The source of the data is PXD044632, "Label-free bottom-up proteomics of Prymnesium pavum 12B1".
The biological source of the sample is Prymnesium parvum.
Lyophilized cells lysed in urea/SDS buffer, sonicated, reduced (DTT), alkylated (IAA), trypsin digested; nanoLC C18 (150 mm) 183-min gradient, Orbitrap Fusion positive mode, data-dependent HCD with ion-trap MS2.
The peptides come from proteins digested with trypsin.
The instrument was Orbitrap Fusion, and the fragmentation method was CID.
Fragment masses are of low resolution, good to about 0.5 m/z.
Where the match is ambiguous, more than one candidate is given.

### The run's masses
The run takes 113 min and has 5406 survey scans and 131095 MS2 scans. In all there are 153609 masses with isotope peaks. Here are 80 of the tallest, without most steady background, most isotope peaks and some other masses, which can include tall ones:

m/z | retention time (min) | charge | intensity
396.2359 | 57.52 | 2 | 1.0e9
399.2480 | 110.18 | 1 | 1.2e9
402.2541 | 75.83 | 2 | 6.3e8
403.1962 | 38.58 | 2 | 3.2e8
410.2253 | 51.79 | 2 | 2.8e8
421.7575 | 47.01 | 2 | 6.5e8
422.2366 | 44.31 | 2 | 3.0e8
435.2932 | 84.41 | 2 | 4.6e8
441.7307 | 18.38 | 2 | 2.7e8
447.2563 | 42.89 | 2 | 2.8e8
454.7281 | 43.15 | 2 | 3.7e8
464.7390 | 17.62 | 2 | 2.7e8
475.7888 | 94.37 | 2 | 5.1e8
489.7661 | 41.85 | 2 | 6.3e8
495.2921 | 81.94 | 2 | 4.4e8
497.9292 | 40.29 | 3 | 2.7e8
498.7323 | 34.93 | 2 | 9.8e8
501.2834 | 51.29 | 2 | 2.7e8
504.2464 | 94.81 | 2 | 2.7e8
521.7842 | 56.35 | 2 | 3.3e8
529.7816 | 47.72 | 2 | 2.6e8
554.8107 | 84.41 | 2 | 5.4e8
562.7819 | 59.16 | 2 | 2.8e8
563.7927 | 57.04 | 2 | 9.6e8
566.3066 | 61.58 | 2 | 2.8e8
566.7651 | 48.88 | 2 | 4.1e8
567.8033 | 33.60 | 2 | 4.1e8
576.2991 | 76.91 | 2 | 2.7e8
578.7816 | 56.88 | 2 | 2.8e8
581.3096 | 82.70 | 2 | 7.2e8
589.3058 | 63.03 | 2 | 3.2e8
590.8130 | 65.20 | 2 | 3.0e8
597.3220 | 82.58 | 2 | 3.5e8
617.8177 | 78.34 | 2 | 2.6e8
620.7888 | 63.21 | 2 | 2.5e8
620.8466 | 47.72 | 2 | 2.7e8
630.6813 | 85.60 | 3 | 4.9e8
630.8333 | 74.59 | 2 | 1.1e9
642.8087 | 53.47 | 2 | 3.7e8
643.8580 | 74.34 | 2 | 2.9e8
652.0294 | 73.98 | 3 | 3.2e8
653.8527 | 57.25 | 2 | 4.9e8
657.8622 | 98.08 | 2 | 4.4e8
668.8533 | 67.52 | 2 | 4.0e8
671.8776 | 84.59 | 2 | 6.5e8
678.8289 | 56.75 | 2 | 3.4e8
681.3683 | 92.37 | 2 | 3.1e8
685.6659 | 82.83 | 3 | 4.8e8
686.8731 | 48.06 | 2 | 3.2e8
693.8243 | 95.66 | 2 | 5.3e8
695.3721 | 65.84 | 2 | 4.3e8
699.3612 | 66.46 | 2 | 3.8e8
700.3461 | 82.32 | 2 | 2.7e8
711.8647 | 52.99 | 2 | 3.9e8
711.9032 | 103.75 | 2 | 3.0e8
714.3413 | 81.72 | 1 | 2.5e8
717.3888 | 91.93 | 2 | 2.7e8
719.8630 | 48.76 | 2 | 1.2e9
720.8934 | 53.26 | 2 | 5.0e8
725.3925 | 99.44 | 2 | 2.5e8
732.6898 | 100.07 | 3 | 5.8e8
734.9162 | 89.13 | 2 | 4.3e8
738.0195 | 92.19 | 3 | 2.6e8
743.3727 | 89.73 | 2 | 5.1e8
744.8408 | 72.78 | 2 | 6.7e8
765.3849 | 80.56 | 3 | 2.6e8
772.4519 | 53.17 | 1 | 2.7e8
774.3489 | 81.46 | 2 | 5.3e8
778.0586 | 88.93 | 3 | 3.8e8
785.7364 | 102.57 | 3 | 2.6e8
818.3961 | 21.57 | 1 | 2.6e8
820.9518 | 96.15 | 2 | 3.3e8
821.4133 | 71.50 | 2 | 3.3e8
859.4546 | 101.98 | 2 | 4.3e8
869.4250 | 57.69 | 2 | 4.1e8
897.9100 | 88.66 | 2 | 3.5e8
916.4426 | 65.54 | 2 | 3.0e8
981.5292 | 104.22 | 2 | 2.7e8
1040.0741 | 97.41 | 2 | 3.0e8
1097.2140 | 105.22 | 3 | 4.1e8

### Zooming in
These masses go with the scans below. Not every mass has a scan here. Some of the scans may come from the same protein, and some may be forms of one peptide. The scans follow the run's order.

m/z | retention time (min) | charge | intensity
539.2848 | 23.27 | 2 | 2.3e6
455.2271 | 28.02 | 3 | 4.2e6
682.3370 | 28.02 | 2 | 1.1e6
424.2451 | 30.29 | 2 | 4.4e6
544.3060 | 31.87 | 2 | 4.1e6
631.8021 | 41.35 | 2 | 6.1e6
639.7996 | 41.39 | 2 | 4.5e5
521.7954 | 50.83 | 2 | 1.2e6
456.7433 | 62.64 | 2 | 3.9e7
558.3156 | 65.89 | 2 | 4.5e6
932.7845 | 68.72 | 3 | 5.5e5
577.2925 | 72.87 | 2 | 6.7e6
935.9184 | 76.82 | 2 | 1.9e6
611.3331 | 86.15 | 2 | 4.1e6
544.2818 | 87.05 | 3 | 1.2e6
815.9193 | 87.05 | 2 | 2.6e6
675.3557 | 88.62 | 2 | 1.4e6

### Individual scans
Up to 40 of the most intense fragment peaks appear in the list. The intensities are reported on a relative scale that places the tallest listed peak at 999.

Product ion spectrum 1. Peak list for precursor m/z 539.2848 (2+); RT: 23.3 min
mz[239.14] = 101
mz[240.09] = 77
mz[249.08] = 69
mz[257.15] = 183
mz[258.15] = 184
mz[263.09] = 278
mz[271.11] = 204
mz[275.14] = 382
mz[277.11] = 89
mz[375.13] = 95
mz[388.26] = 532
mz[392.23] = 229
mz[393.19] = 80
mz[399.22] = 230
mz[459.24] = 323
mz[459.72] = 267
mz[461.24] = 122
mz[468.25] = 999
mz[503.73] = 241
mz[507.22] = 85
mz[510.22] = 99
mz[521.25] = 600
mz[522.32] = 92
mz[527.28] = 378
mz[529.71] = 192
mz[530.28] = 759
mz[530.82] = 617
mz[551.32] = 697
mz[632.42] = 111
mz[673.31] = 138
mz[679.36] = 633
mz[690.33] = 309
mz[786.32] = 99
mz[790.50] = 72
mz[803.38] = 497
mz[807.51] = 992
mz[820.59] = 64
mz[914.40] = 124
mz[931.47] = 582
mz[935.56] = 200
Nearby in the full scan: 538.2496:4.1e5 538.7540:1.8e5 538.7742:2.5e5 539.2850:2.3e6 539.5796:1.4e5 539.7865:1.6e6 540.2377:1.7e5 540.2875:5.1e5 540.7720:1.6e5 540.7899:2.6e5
Assignments: y2 +QK 275.14, y3 +L 388.26, y4 +Y 551.32, y5 +Q 679.36, y6 +Q 807.51, y7 +Q 935.56, y7^2 468.25, y8^2 +A 503.73, b3 +AAQ 271.11, b4 +Q 399.22, b5 +Q 527.28, b6 +Y 690.33, b7 +L 803.38, b8 +Q 931.47, y2-H2O 257.15, y2-NH3 258.15, y6-NH3 790.50, b5-NH3 510.22, b6-NH3 673.31, b7-NH3 786.32, b8-NH3 914.40, prec-H2O^2 530.28
Peptide call: AAQQQYLQK
ID confidence: secure
Other contenders: nothing close

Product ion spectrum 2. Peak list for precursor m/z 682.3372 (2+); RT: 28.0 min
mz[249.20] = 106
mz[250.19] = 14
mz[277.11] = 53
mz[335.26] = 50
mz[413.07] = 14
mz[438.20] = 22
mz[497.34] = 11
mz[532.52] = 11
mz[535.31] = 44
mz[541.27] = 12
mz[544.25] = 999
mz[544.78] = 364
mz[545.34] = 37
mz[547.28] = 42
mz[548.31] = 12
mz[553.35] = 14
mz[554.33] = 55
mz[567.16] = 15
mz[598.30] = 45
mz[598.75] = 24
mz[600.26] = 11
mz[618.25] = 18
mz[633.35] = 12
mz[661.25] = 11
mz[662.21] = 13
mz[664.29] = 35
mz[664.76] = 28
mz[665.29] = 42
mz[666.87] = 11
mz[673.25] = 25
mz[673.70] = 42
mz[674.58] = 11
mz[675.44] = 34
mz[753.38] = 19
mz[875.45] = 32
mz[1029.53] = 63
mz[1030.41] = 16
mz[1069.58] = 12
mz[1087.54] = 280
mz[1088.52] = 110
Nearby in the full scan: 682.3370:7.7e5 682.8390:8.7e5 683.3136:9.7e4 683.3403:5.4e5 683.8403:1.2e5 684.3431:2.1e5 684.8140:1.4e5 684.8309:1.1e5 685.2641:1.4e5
Assignments: y3 +TSK 335.26, y5 +PD 547.28, y6 +K 675.44, y8 +AE 875.45, y8^2 438.20, y10 +PD 1087.54, y10^2 544.25, b2 +YI 277.11, b9 1029.53, y10-H2O^2 535.31, a2 249.20, prec-H2O^2 673.25, y5 isotope 548.31, b9 isotope 1030.41, y10 isotope 1088.52
Peptide call: YIPDAEKPDTSK
ID confidence: probable
Other contenders: nothing close

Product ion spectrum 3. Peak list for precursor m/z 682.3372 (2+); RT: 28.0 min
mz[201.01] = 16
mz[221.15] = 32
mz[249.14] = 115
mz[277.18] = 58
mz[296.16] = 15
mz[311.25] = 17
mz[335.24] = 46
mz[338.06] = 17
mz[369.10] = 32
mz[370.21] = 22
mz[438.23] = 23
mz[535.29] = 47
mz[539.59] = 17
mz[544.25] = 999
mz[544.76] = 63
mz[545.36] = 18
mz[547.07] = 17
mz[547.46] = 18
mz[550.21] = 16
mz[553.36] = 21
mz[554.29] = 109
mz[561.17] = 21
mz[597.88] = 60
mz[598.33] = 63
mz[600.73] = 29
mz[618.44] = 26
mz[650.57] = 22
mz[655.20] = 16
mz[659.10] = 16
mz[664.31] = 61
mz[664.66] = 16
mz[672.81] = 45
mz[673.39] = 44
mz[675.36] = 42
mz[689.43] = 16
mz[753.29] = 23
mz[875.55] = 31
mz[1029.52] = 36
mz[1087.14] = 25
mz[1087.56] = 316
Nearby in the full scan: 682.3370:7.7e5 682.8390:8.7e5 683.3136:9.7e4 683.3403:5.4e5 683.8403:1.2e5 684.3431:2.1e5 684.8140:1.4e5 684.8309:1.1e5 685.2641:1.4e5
The same precursor as scan 2 and at about the same time. Recurring here: that scan's b2, b9, y3, y6, y8, y8^2, y10 and y10^2.
Assignments: y3 +TSK 335.24, y6 +KPD 675.36, y8 +AE 875.55, y8^2 438.23, y10 +PD 1087.56, y10^2 544.25, b2 +YI 277.18, b6 689.43, b9 +KPD 1029.52, y10-H2O^2 535.29, a2 249.14, prec-H2O^2 673.39
Peptide call: YIPDAEKPDTSK
ID confidence: secure
Other contenders: nothing close

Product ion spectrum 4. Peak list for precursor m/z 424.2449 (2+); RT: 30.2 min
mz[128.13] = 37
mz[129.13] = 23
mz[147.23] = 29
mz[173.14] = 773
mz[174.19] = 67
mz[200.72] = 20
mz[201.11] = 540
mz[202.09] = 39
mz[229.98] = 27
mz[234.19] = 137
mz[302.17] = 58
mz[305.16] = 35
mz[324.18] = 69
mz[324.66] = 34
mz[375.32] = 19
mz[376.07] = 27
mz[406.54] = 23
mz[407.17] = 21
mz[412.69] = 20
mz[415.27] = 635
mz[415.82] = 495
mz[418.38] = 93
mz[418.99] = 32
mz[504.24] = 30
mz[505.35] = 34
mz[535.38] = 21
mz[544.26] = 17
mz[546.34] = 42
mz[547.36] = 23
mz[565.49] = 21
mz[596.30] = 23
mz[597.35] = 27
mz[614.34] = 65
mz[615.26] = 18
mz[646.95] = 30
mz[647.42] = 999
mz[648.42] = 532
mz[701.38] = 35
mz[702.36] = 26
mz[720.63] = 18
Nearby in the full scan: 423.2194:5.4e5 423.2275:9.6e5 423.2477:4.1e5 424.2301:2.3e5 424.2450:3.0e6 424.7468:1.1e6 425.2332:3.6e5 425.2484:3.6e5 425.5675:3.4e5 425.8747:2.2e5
Assignments: y1 +K 147.23, y2 +S 234.19, y3 +A 305.16, y4 +L 418.38, y5 +Q 546.34, y6 +T 647.42, y6^2 324.18, b2 +SI 201.11, b3 +T 302.17, b6 +QLA 614.34, b7 +S 701.38, b6-H2O 596.30, b6-NH3 597.35, a2 173.14, prec-H2O^2 415.27, b6 isotope 615.26, y6 isotope 648.42
Peptide call: SITQLASK
ID confidence: secure
Other contenders: nothing close

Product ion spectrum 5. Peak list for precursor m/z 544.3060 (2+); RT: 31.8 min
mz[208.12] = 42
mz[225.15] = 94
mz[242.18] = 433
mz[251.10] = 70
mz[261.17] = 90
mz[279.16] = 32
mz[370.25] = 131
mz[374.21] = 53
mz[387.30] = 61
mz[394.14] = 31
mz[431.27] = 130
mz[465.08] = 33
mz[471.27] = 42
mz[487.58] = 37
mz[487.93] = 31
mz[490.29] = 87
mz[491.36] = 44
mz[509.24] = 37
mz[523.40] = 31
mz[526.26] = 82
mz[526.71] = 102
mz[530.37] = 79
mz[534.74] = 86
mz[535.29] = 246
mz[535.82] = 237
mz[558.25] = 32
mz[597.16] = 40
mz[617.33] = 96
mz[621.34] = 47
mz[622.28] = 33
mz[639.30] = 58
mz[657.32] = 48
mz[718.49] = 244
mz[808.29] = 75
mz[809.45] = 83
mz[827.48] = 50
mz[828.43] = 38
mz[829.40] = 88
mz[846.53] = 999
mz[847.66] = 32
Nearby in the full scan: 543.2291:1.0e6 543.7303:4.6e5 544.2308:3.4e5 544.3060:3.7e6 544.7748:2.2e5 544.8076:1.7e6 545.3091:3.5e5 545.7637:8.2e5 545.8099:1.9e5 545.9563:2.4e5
Assignments: y2 +NK 261.17, y3 +L 374.21, y4 +G 431.27, y5 +V 530.37, y6 +S 617.33, y7 +T 718.49, y8 +Q 846.53, y9^2 +Q 487.93, b2 +LQ 242.18, b3 +Q 370.25, b4 +T 471.27, b5 +S 558.25, b6 +V 657.32, b8 +GL 827.48, y8-NH3 829.40, b2-NH3 225.15, b6-H2O 639.30, b8-H2O 809.45, prec-H2O^2 535.29, y8 isotope 847.66
Peptide call: LQQTSVGLNK
ID confidence: secure
Other contenders: nothing close

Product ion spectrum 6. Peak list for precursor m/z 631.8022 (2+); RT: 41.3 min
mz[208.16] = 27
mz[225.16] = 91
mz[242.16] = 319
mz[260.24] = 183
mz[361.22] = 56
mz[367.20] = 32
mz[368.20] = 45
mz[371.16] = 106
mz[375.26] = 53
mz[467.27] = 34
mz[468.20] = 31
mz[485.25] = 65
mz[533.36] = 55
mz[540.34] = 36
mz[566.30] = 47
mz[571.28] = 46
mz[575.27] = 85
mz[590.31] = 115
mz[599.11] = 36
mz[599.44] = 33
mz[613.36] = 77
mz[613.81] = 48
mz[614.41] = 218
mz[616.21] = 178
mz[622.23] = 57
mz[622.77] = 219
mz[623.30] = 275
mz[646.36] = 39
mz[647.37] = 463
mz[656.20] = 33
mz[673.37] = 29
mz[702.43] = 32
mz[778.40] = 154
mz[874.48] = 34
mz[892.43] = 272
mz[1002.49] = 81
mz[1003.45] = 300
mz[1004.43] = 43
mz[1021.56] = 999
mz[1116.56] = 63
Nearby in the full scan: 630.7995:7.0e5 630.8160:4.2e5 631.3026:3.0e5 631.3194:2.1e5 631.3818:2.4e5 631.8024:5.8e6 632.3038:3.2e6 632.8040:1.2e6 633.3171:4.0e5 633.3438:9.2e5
Assignments: y2 +LK 260.24, y3 +D 375.26, y5 +GT 533.36, y6 +G 590.31, y7 +G 647.37, y8 +M 778.40, y9 +N 892.43, y10 +E 1021.56, y11^2 +Q 575.27, b2 +LQ 242.16, b3 +E 371.16, b4 +N 485.25, b5 +M 616.21, b6 +G 673.37, b10 1003.45, b11 +L 1116.56, y9-H2O 874.48, y11-H2O^2 566.30, b2-NH3 225.16, b4-H2O 467.27, b6-NH3 656.20, a7 702.43, prec-H2O^2 622.77
Peptide call: LQENMGGGTDLK
ID confidence: secure
Other contenders: nothing close

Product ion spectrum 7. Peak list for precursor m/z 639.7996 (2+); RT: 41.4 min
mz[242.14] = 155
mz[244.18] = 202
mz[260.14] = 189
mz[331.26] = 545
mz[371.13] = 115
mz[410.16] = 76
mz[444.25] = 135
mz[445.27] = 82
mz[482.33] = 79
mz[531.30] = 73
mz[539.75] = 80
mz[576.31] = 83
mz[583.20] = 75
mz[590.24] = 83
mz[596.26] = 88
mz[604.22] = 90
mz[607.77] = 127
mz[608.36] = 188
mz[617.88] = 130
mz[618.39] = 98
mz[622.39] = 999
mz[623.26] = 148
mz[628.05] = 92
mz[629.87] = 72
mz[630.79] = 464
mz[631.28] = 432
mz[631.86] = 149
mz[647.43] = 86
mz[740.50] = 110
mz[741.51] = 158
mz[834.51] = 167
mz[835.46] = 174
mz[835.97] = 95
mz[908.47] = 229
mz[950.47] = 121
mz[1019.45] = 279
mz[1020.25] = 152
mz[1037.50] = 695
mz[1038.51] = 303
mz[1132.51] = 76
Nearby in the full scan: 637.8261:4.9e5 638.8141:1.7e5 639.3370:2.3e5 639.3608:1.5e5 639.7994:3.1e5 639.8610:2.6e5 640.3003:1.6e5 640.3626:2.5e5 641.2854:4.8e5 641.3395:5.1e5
Against scan 6, this peptide measures about 15.99 Da heavier. The peaks in common include scan 6's b2, b3, y2, y6 and y7. Moved by the same mass, divided by the ion's charge: that scan's b10 to 1019.45, b11 to 1132.51, y9 to 908.47, y10 to 1037.50, y11^2 to 583.20.
Assignments: y2 +LK 260.14, y6 590.24, y7 +G 647.43, y9 +NM[+15.9949] 908.47, y10 +E 1037.50, y11^2 +Q 583.20, b2 +LQ 242.14, b3 +E 371.13, b10 1019.45, b11 +L 1132.51, a5 604.22, prec-H2O^2 630.79, b10 isotope 1020.25, y10 isotope 1038.51
Peptide call: LQENM[+15.9949]GGGTDLK
ID confidence: secure
Other contenders: nothing close

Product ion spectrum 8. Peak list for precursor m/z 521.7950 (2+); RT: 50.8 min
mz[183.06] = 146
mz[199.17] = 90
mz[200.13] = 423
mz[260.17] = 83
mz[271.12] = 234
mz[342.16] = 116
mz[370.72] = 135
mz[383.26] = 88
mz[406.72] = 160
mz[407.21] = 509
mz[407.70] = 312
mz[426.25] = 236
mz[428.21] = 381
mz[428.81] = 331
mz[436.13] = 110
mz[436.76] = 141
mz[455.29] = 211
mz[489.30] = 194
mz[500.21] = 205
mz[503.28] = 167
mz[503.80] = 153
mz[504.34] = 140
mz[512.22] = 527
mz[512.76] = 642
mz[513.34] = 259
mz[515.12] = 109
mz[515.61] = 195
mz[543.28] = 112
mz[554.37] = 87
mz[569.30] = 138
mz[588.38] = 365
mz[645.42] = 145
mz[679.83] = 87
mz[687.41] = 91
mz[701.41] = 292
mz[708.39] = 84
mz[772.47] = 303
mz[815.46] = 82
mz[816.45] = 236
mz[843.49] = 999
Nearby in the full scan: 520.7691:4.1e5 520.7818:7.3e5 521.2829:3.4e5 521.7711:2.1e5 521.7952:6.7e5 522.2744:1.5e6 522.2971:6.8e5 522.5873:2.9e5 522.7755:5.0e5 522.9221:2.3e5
Assignments: y2 +LK 260.17, y4 +ND 489.30, y5 +V 588.38, y6 +L 701.41, y7 +A 772.47, y8 +A 843.49, b2 +AQ 200.13, b3 +A 271.12, b4 +A 342.16, b5 +L 455.29, b6 +V 554.37, b2-NH3 183.06, prec-H2O^2 512.76
Peptide call: AQAALVNDLK
ID confidence: secure
Other contenders: nothing close

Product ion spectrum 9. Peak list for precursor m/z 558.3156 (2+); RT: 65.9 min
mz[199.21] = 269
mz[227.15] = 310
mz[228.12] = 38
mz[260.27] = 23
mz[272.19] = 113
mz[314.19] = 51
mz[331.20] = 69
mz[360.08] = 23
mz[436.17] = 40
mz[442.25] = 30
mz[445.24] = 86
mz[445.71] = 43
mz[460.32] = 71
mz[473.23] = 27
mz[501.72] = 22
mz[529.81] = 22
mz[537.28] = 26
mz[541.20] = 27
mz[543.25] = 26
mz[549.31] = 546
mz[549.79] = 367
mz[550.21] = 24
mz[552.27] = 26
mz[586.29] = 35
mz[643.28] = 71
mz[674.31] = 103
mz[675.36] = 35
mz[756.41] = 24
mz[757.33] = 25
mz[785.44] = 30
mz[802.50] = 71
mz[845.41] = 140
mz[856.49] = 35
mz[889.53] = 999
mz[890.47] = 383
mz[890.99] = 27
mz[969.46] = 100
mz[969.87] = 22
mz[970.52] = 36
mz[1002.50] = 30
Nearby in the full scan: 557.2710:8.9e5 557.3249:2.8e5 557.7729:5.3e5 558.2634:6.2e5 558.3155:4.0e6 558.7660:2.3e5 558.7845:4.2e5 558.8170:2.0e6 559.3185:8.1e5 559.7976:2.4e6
Assignments: y2 +LK 260.27, y3 +A 331.20, y4 +E 460.32, y6 +DV 674.31, y7 +Q 802.50, y8 +S 889.53, y8^2 445.24, y9 +L 1002.50, y9^2 501.72, b2 +LL 227.15, b8 856.49, b9 +L 969.46, a2 199.21, prec-H2O^2 549.31, y6 isotope 675.36, y8 isotope 890.47
Peptide call: LLSQDVEALK
ID confidence: secure
Other contenders: nothing close

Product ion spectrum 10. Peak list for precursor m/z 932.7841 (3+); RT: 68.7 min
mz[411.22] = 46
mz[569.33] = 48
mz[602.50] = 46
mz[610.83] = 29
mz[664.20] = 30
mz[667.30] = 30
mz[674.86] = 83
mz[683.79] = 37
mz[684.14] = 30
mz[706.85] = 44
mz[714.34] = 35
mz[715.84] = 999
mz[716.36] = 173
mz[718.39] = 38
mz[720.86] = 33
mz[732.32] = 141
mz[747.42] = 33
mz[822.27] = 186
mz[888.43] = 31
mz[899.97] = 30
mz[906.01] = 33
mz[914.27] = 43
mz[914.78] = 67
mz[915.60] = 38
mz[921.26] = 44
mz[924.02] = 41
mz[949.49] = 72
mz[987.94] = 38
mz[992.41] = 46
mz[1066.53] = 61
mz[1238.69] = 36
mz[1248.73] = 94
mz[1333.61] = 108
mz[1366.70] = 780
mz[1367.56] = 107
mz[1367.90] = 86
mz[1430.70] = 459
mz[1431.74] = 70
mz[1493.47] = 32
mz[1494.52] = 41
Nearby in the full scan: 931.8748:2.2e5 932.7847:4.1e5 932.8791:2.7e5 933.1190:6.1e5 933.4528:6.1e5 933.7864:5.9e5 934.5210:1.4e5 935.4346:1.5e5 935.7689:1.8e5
Assignments: y6 664.20, y8 +SA 822.27, y9 +V 921.26, y10 +A 992.41, y13 +PPF 1333.61, y13^2 667.30, y14 +P 1430.70, y14^2 715.84, y24^2 1248.73, b10 949.49, b13 +STT 1238.69, b14 +Q 1366.70, b14^2 683.79, b15^2 +P 732.32, b20^2 987.94, y14-H2O^2 706.85, b14-H2O^2 674.86, b14 isotope 1367.56, y14 isotope 1431.74
Peptide call: DGGAPAQRPVSTTQPPPFAVSASEDGTR
ID confidence: probable
Other contenders: nothing close

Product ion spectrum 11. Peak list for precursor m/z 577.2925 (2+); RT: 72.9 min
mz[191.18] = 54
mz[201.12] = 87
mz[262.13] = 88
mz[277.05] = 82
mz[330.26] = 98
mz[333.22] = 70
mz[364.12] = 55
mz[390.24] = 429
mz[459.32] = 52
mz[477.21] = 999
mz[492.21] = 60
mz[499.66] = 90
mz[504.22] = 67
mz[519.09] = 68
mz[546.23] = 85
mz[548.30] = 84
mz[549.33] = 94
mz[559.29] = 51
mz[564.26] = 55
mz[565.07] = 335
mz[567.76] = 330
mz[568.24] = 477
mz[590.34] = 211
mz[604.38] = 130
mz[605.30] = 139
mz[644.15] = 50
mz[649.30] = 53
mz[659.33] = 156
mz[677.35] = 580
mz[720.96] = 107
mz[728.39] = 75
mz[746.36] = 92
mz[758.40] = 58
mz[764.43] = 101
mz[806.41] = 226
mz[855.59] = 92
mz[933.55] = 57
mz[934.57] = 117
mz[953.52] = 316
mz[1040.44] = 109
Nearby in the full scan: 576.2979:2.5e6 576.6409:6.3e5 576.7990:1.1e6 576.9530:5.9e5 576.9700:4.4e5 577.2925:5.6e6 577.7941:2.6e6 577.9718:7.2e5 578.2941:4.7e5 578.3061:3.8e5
Assignments: y2 +SR 262.13, y3 +A 333.22, y4 +G 390.24, y6 +LS 590.34, y7 +S 677.35, y8 +E 806.41, y9 +F 953.52, y10 +S 1040.44, b2 +IS 201.12, b5 +FES 564.26, b7 +LS 764.43, b5-H2O 546.23, b7-H2O 746.36, a6 649.30, b3-H2O or y7-H2O^2 330.26, y5 or b4 477.21, b6-H2O or y7-H2O 659.33, prec-H2O^2 568.24
Peptide call: ISFESLSGASR
ID confidence: secure
Other contenders: nothing close

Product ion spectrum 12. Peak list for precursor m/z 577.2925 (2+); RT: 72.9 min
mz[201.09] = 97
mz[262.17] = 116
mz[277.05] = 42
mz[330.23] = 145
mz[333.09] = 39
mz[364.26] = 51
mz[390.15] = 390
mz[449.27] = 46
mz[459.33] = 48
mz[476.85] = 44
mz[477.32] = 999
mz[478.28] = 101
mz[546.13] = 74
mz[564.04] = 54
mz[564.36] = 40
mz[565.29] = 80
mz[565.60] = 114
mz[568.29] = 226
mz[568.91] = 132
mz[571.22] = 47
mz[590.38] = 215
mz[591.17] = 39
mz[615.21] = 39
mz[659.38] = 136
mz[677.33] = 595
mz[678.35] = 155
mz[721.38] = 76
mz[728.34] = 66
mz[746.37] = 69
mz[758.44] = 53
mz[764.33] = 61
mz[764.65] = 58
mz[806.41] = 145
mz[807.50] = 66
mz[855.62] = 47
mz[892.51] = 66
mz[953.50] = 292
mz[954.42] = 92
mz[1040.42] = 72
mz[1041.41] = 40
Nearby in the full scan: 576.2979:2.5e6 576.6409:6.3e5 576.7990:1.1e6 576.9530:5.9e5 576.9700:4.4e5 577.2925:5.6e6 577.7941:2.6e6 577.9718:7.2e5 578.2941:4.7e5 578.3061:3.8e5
The same precursor as scan 11 and at about the same time. Recurring here: that scan's y2, y3, y4, y6, y7, y8, y9 and y10.
Assignments: y2 +SR 262.17, y3 +A 333.09, y4 +G 390.15, y6 +LS 590.38, y7 +S 677.33, y8 +E 806.41, y9 +F 953.50, y10 +S 1040.42, b2 +IS 201.09, b5 +FES 564.36, b7 +LS 764.33, b9 +GA 892.51, b3-H2O 330.23, b5-H2O 546.13, b7-H2O 746.37, a4 449.27, y5 or b4 477.32, b6-H2O or y7-H2O 659.38, prec-H2O^2 568.29, y7 isotope 678.35, y8 isotope 807.50, y9 isotope 954.42, y10 isotope 1041.41
Peptide call: ISFESLSGASR
ID confidence: secure
Other contenders: nothing close

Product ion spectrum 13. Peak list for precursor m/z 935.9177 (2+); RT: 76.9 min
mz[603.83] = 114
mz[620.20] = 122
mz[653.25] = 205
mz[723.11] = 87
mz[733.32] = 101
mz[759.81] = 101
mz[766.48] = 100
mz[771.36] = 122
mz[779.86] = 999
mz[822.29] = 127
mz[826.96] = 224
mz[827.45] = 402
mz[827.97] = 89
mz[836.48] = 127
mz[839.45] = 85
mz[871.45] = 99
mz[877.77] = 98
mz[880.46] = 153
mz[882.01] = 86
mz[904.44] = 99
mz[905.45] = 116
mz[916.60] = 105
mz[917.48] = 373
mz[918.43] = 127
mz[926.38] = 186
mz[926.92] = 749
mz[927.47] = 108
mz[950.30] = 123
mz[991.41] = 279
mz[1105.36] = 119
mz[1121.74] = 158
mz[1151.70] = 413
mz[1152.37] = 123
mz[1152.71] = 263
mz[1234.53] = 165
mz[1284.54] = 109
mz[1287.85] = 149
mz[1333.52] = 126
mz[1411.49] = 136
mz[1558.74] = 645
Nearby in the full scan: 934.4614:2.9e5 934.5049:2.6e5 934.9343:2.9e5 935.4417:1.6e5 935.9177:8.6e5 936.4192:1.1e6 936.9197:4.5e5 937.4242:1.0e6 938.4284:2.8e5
Assignments: y7 904.44, y8 +S 991.41, y9 +N 1105.36, y10 +E 1234.53, y11 +V 1333.52, y14 +PGA 1558.74, y14^2 779.86, y15^2 +L 836.48, b8 766.48, b9 +N 880.46, y15-H2O^2 827.45, prec-H2O^2 926.92
Peptide call: QALPGAVENSGC[+57.0215]SYDFR
ID confidence: secure
Other contenders: nothing close

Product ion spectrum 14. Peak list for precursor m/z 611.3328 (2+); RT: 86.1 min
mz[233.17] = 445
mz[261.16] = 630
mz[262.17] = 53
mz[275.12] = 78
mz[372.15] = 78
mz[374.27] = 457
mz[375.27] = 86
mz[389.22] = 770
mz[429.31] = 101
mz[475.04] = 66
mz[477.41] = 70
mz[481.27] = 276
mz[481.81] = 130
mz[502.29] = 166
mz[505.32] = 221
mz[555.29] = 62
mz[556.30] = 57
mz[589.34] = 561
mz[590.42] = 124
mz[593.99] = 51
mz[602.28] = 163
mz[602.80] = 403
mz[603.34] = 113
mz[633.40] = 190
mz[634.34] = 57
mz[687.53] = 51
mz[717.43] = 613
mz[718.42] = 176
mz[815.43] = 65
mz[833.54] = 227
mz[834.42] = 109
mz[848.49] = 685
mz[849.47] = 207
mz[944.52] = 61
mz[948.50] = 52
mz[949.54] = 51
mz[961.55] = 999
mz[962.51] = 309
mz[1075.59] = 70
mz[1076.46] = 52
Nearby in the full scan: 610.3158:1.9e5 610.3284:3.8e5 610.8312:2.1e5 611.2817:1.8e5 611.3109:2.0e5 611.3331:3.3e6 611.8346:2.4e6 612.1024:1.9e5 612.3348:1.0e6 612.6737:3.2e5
Assignments: y2 +QK 275.12, y3 +N 389.22, y4 +L 502.29, y5 +S 589.34, y6 +Q 717.43, y7 +M 848.49, y8 +L 961.55, y8^2 481.27, y9^2 +F 555.29, b2 +LF 261.16, b3 +L 374.27, b4 +M 505.32, b5 +Q 633.40, b7 +SL 833.54, b9 +NQ 1075.59, y3-NH3 372.15, y8-NH3 944.52, b7-H2O 815.43, a2 233.17, a4 477.41, prec-H2O^2 602.80, b3 isotope 375.27, y5 isotope 590.42, b5 isotope 634.34, y6 isotope 718.42, b7 isotope 834.42, y7 isotope 849.47, y8 isotope 962.51, b9 isotope 1076.46
Peptide call: LFLMQSLNQK
ID confidence: secure
Other contenders: nothing close

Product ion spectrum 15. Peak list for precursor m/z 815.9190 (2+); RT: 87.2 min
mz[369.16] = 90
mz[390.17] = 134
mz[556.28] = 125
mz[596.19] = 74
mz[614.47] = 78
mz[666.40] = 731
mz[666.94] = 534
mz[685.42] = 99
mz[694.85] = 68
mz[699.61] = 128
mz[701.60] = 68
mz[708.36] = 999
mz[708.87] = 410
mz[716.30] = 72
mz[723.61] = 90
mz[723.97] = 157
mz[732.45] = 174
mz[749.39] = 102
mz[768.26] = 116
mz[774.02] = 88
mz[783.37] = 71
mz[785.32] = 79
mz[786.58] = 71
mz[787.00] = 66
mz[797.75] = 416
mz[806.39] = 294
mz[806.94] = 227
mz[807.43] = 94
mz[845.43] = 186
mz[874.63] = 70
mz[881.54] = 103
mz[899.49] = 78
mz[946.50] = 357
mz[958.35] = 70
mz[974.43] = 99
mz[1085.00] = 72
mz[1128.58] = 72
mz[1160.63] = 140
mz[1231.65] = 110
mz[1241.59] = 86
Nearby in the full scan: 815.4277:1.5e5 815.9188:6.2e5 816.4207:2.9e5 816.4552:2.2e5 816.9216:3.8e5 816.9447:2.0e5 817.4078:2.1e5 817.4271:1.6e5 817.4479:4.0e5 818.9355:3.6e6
Assignments: y3 +SQR 390.17, y6 +NDI 732.45, y7 +L 845.43, y8 +T 946.50, y10 +DV 1160.63, y11 +A 1231.65, y13^2 +SL 716.30, b7 685.42, b8 +T 786.58, b9 +L 899.49, b11 +ND 1128.58, b12 +I 1241.59, b9-H2O 881.54, prec-H2O^2 806.94
Peptide call: AQSLADVTLNDISQR
ID confidence: secure
Other contenders: nothing close

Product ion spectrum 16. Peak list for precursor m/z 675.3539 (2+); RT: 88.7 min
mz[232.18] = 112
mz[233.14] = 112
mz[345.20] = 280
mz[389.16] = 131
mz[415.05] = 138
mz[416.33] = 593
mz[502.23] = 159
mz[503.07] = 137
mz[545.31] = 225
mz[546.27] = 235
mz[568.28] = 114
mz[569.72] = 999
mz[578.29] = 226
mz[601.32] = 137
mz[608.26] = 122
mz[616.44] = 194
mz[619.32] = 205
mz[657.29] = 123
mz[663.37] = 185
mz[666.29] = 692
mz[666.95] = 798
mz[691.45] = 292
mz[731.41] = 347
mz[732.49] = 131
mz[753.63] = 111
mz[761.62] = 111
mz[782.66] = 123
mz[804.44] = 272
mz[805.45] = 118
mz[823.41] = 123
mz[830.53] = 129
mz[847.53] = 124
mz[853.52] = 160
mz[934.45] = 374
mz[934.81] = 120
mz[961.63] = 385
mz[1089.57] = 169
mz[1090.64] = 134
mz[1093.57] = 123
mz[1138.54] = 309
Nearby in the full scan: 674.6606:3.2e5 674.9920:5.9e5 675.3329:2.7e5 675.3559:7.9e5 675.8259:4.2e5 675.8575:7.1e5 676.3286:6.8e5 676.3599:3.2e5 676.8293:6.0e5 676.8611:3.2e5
Assignments: y3 +PTK 345.20, y4 +A 416.33, y6 +LS 616.44, y7 +D 731.41, y8 +V 830.53, y9 +M 961.63, y10 +Q 1089.57, y10^2 545.31, b3 +IFQ 389.16, b5 +MV 619.32, b7 +DL 847.53, b8 +S 934.45, b4-H2O 502.23, b5-H2O 601.32, prec-H2O^2 666.29, y7 isotope 732.49, y10 isotope 1090.64
Peptide call: IFQMVDLSAPTK
ID confidence: secure
Other contenders: nothing close

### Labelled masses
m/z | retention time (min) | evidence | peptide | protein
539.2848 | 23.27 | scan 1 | AAQQQYLQK | Eukaryotic translation initiation factor 3 subunit H (A0AB34IRS1)
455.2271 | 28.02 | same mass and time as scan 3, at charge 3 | YIPDAEKPDTSK | L-type lectin-like domain-containing protein (A0AB34J1P1)
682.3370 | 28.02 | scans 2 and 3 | YIPDAEKPDTSK | L-type lectin-like domain-containing protein (A0AB34J1P1)
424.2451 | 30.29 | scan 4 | SITQLASK | L-type lectin-like domain-containing protein (A0AB34J1P1)
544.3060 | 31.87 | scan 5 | LQQTSVGLNK | L-type lectin-like domain-containing protein (A0AB34J1P1)
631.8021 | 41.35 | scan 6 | LQENMGGGTDLK | L-type lectin-like domain-containing protein (A0AB34J1P1)
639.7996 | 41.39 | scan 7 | LQENM[+15.9949]GGGTDLK | L-type lectin-like domain-containing protein (A0AB34J1P1)
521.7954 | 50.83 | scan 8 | AQAALVNDLK | L-type lectin-like domain-containing protein (A0AB34J1P1)
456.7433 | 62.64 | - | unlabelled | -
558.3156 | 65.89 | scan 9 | LLSQDVEALK | L-type lectin-like domain-containing protein (A0AB34J1P1)
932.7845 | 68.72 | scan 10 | DGGAPAQRPVSTTQPPPFAVSASEDGTR | Septin-type G domain-containing protein (A0AB34J3U6)
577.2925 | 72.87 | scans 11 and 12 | ISFESLSGASR | Eukaryotic translation initiation factor 3 subunit H (A0AB34IRS1)
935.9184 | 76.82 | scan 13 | QALPGAVENSGC[+57.0215]SYDFR | L-type lectin-like domain-containing protein (A0AB34J1P1)
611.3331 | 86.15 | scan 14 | LFLMQSLNQK | Eukaryotic translation initiation factor 3 subunit H (A0AB34IRS1)
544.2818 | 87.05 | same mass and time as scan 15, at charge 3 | AQSLADVTLNDISQR | Protein kinase domain-containing protein (A0AB34IYU2)
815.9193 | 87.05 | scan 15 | AQSLADVTLNDISQR | Protein kinase domain-containing protein (A0AB34IYU2)
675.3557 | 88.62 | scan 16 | IFQMVDLSAPTK | Septin-type G domain-containing protein (A0AB34J3U6)

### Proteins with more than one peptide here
- Scans 1, 11, 12 and 14: 3 peptides of Eukaryotic translation initiation factor 3 subunit H (AB1Y20_008616, A0AB34IRS1). These scans cover residues 161-171, 254-262 and 325-334 of its 334 residues.
- Scans 2, 3, 4, 5, 6, 7, 8, 9 and 13: 7 peptides of L-type lectin-like domain-containing protein (AB1Y20_006791, A0AB34J1P1). These scans cover residues 180-208, 237-246, 341-350 and 380-409 of its 452 residues.
- Scans 10 and 16: 2 peptides of Septin-type G domain-containing protein (AB1Y20_005346, A0AB34J3U6). These scans cover residues 208-219 and 250-277 of its 419 residues.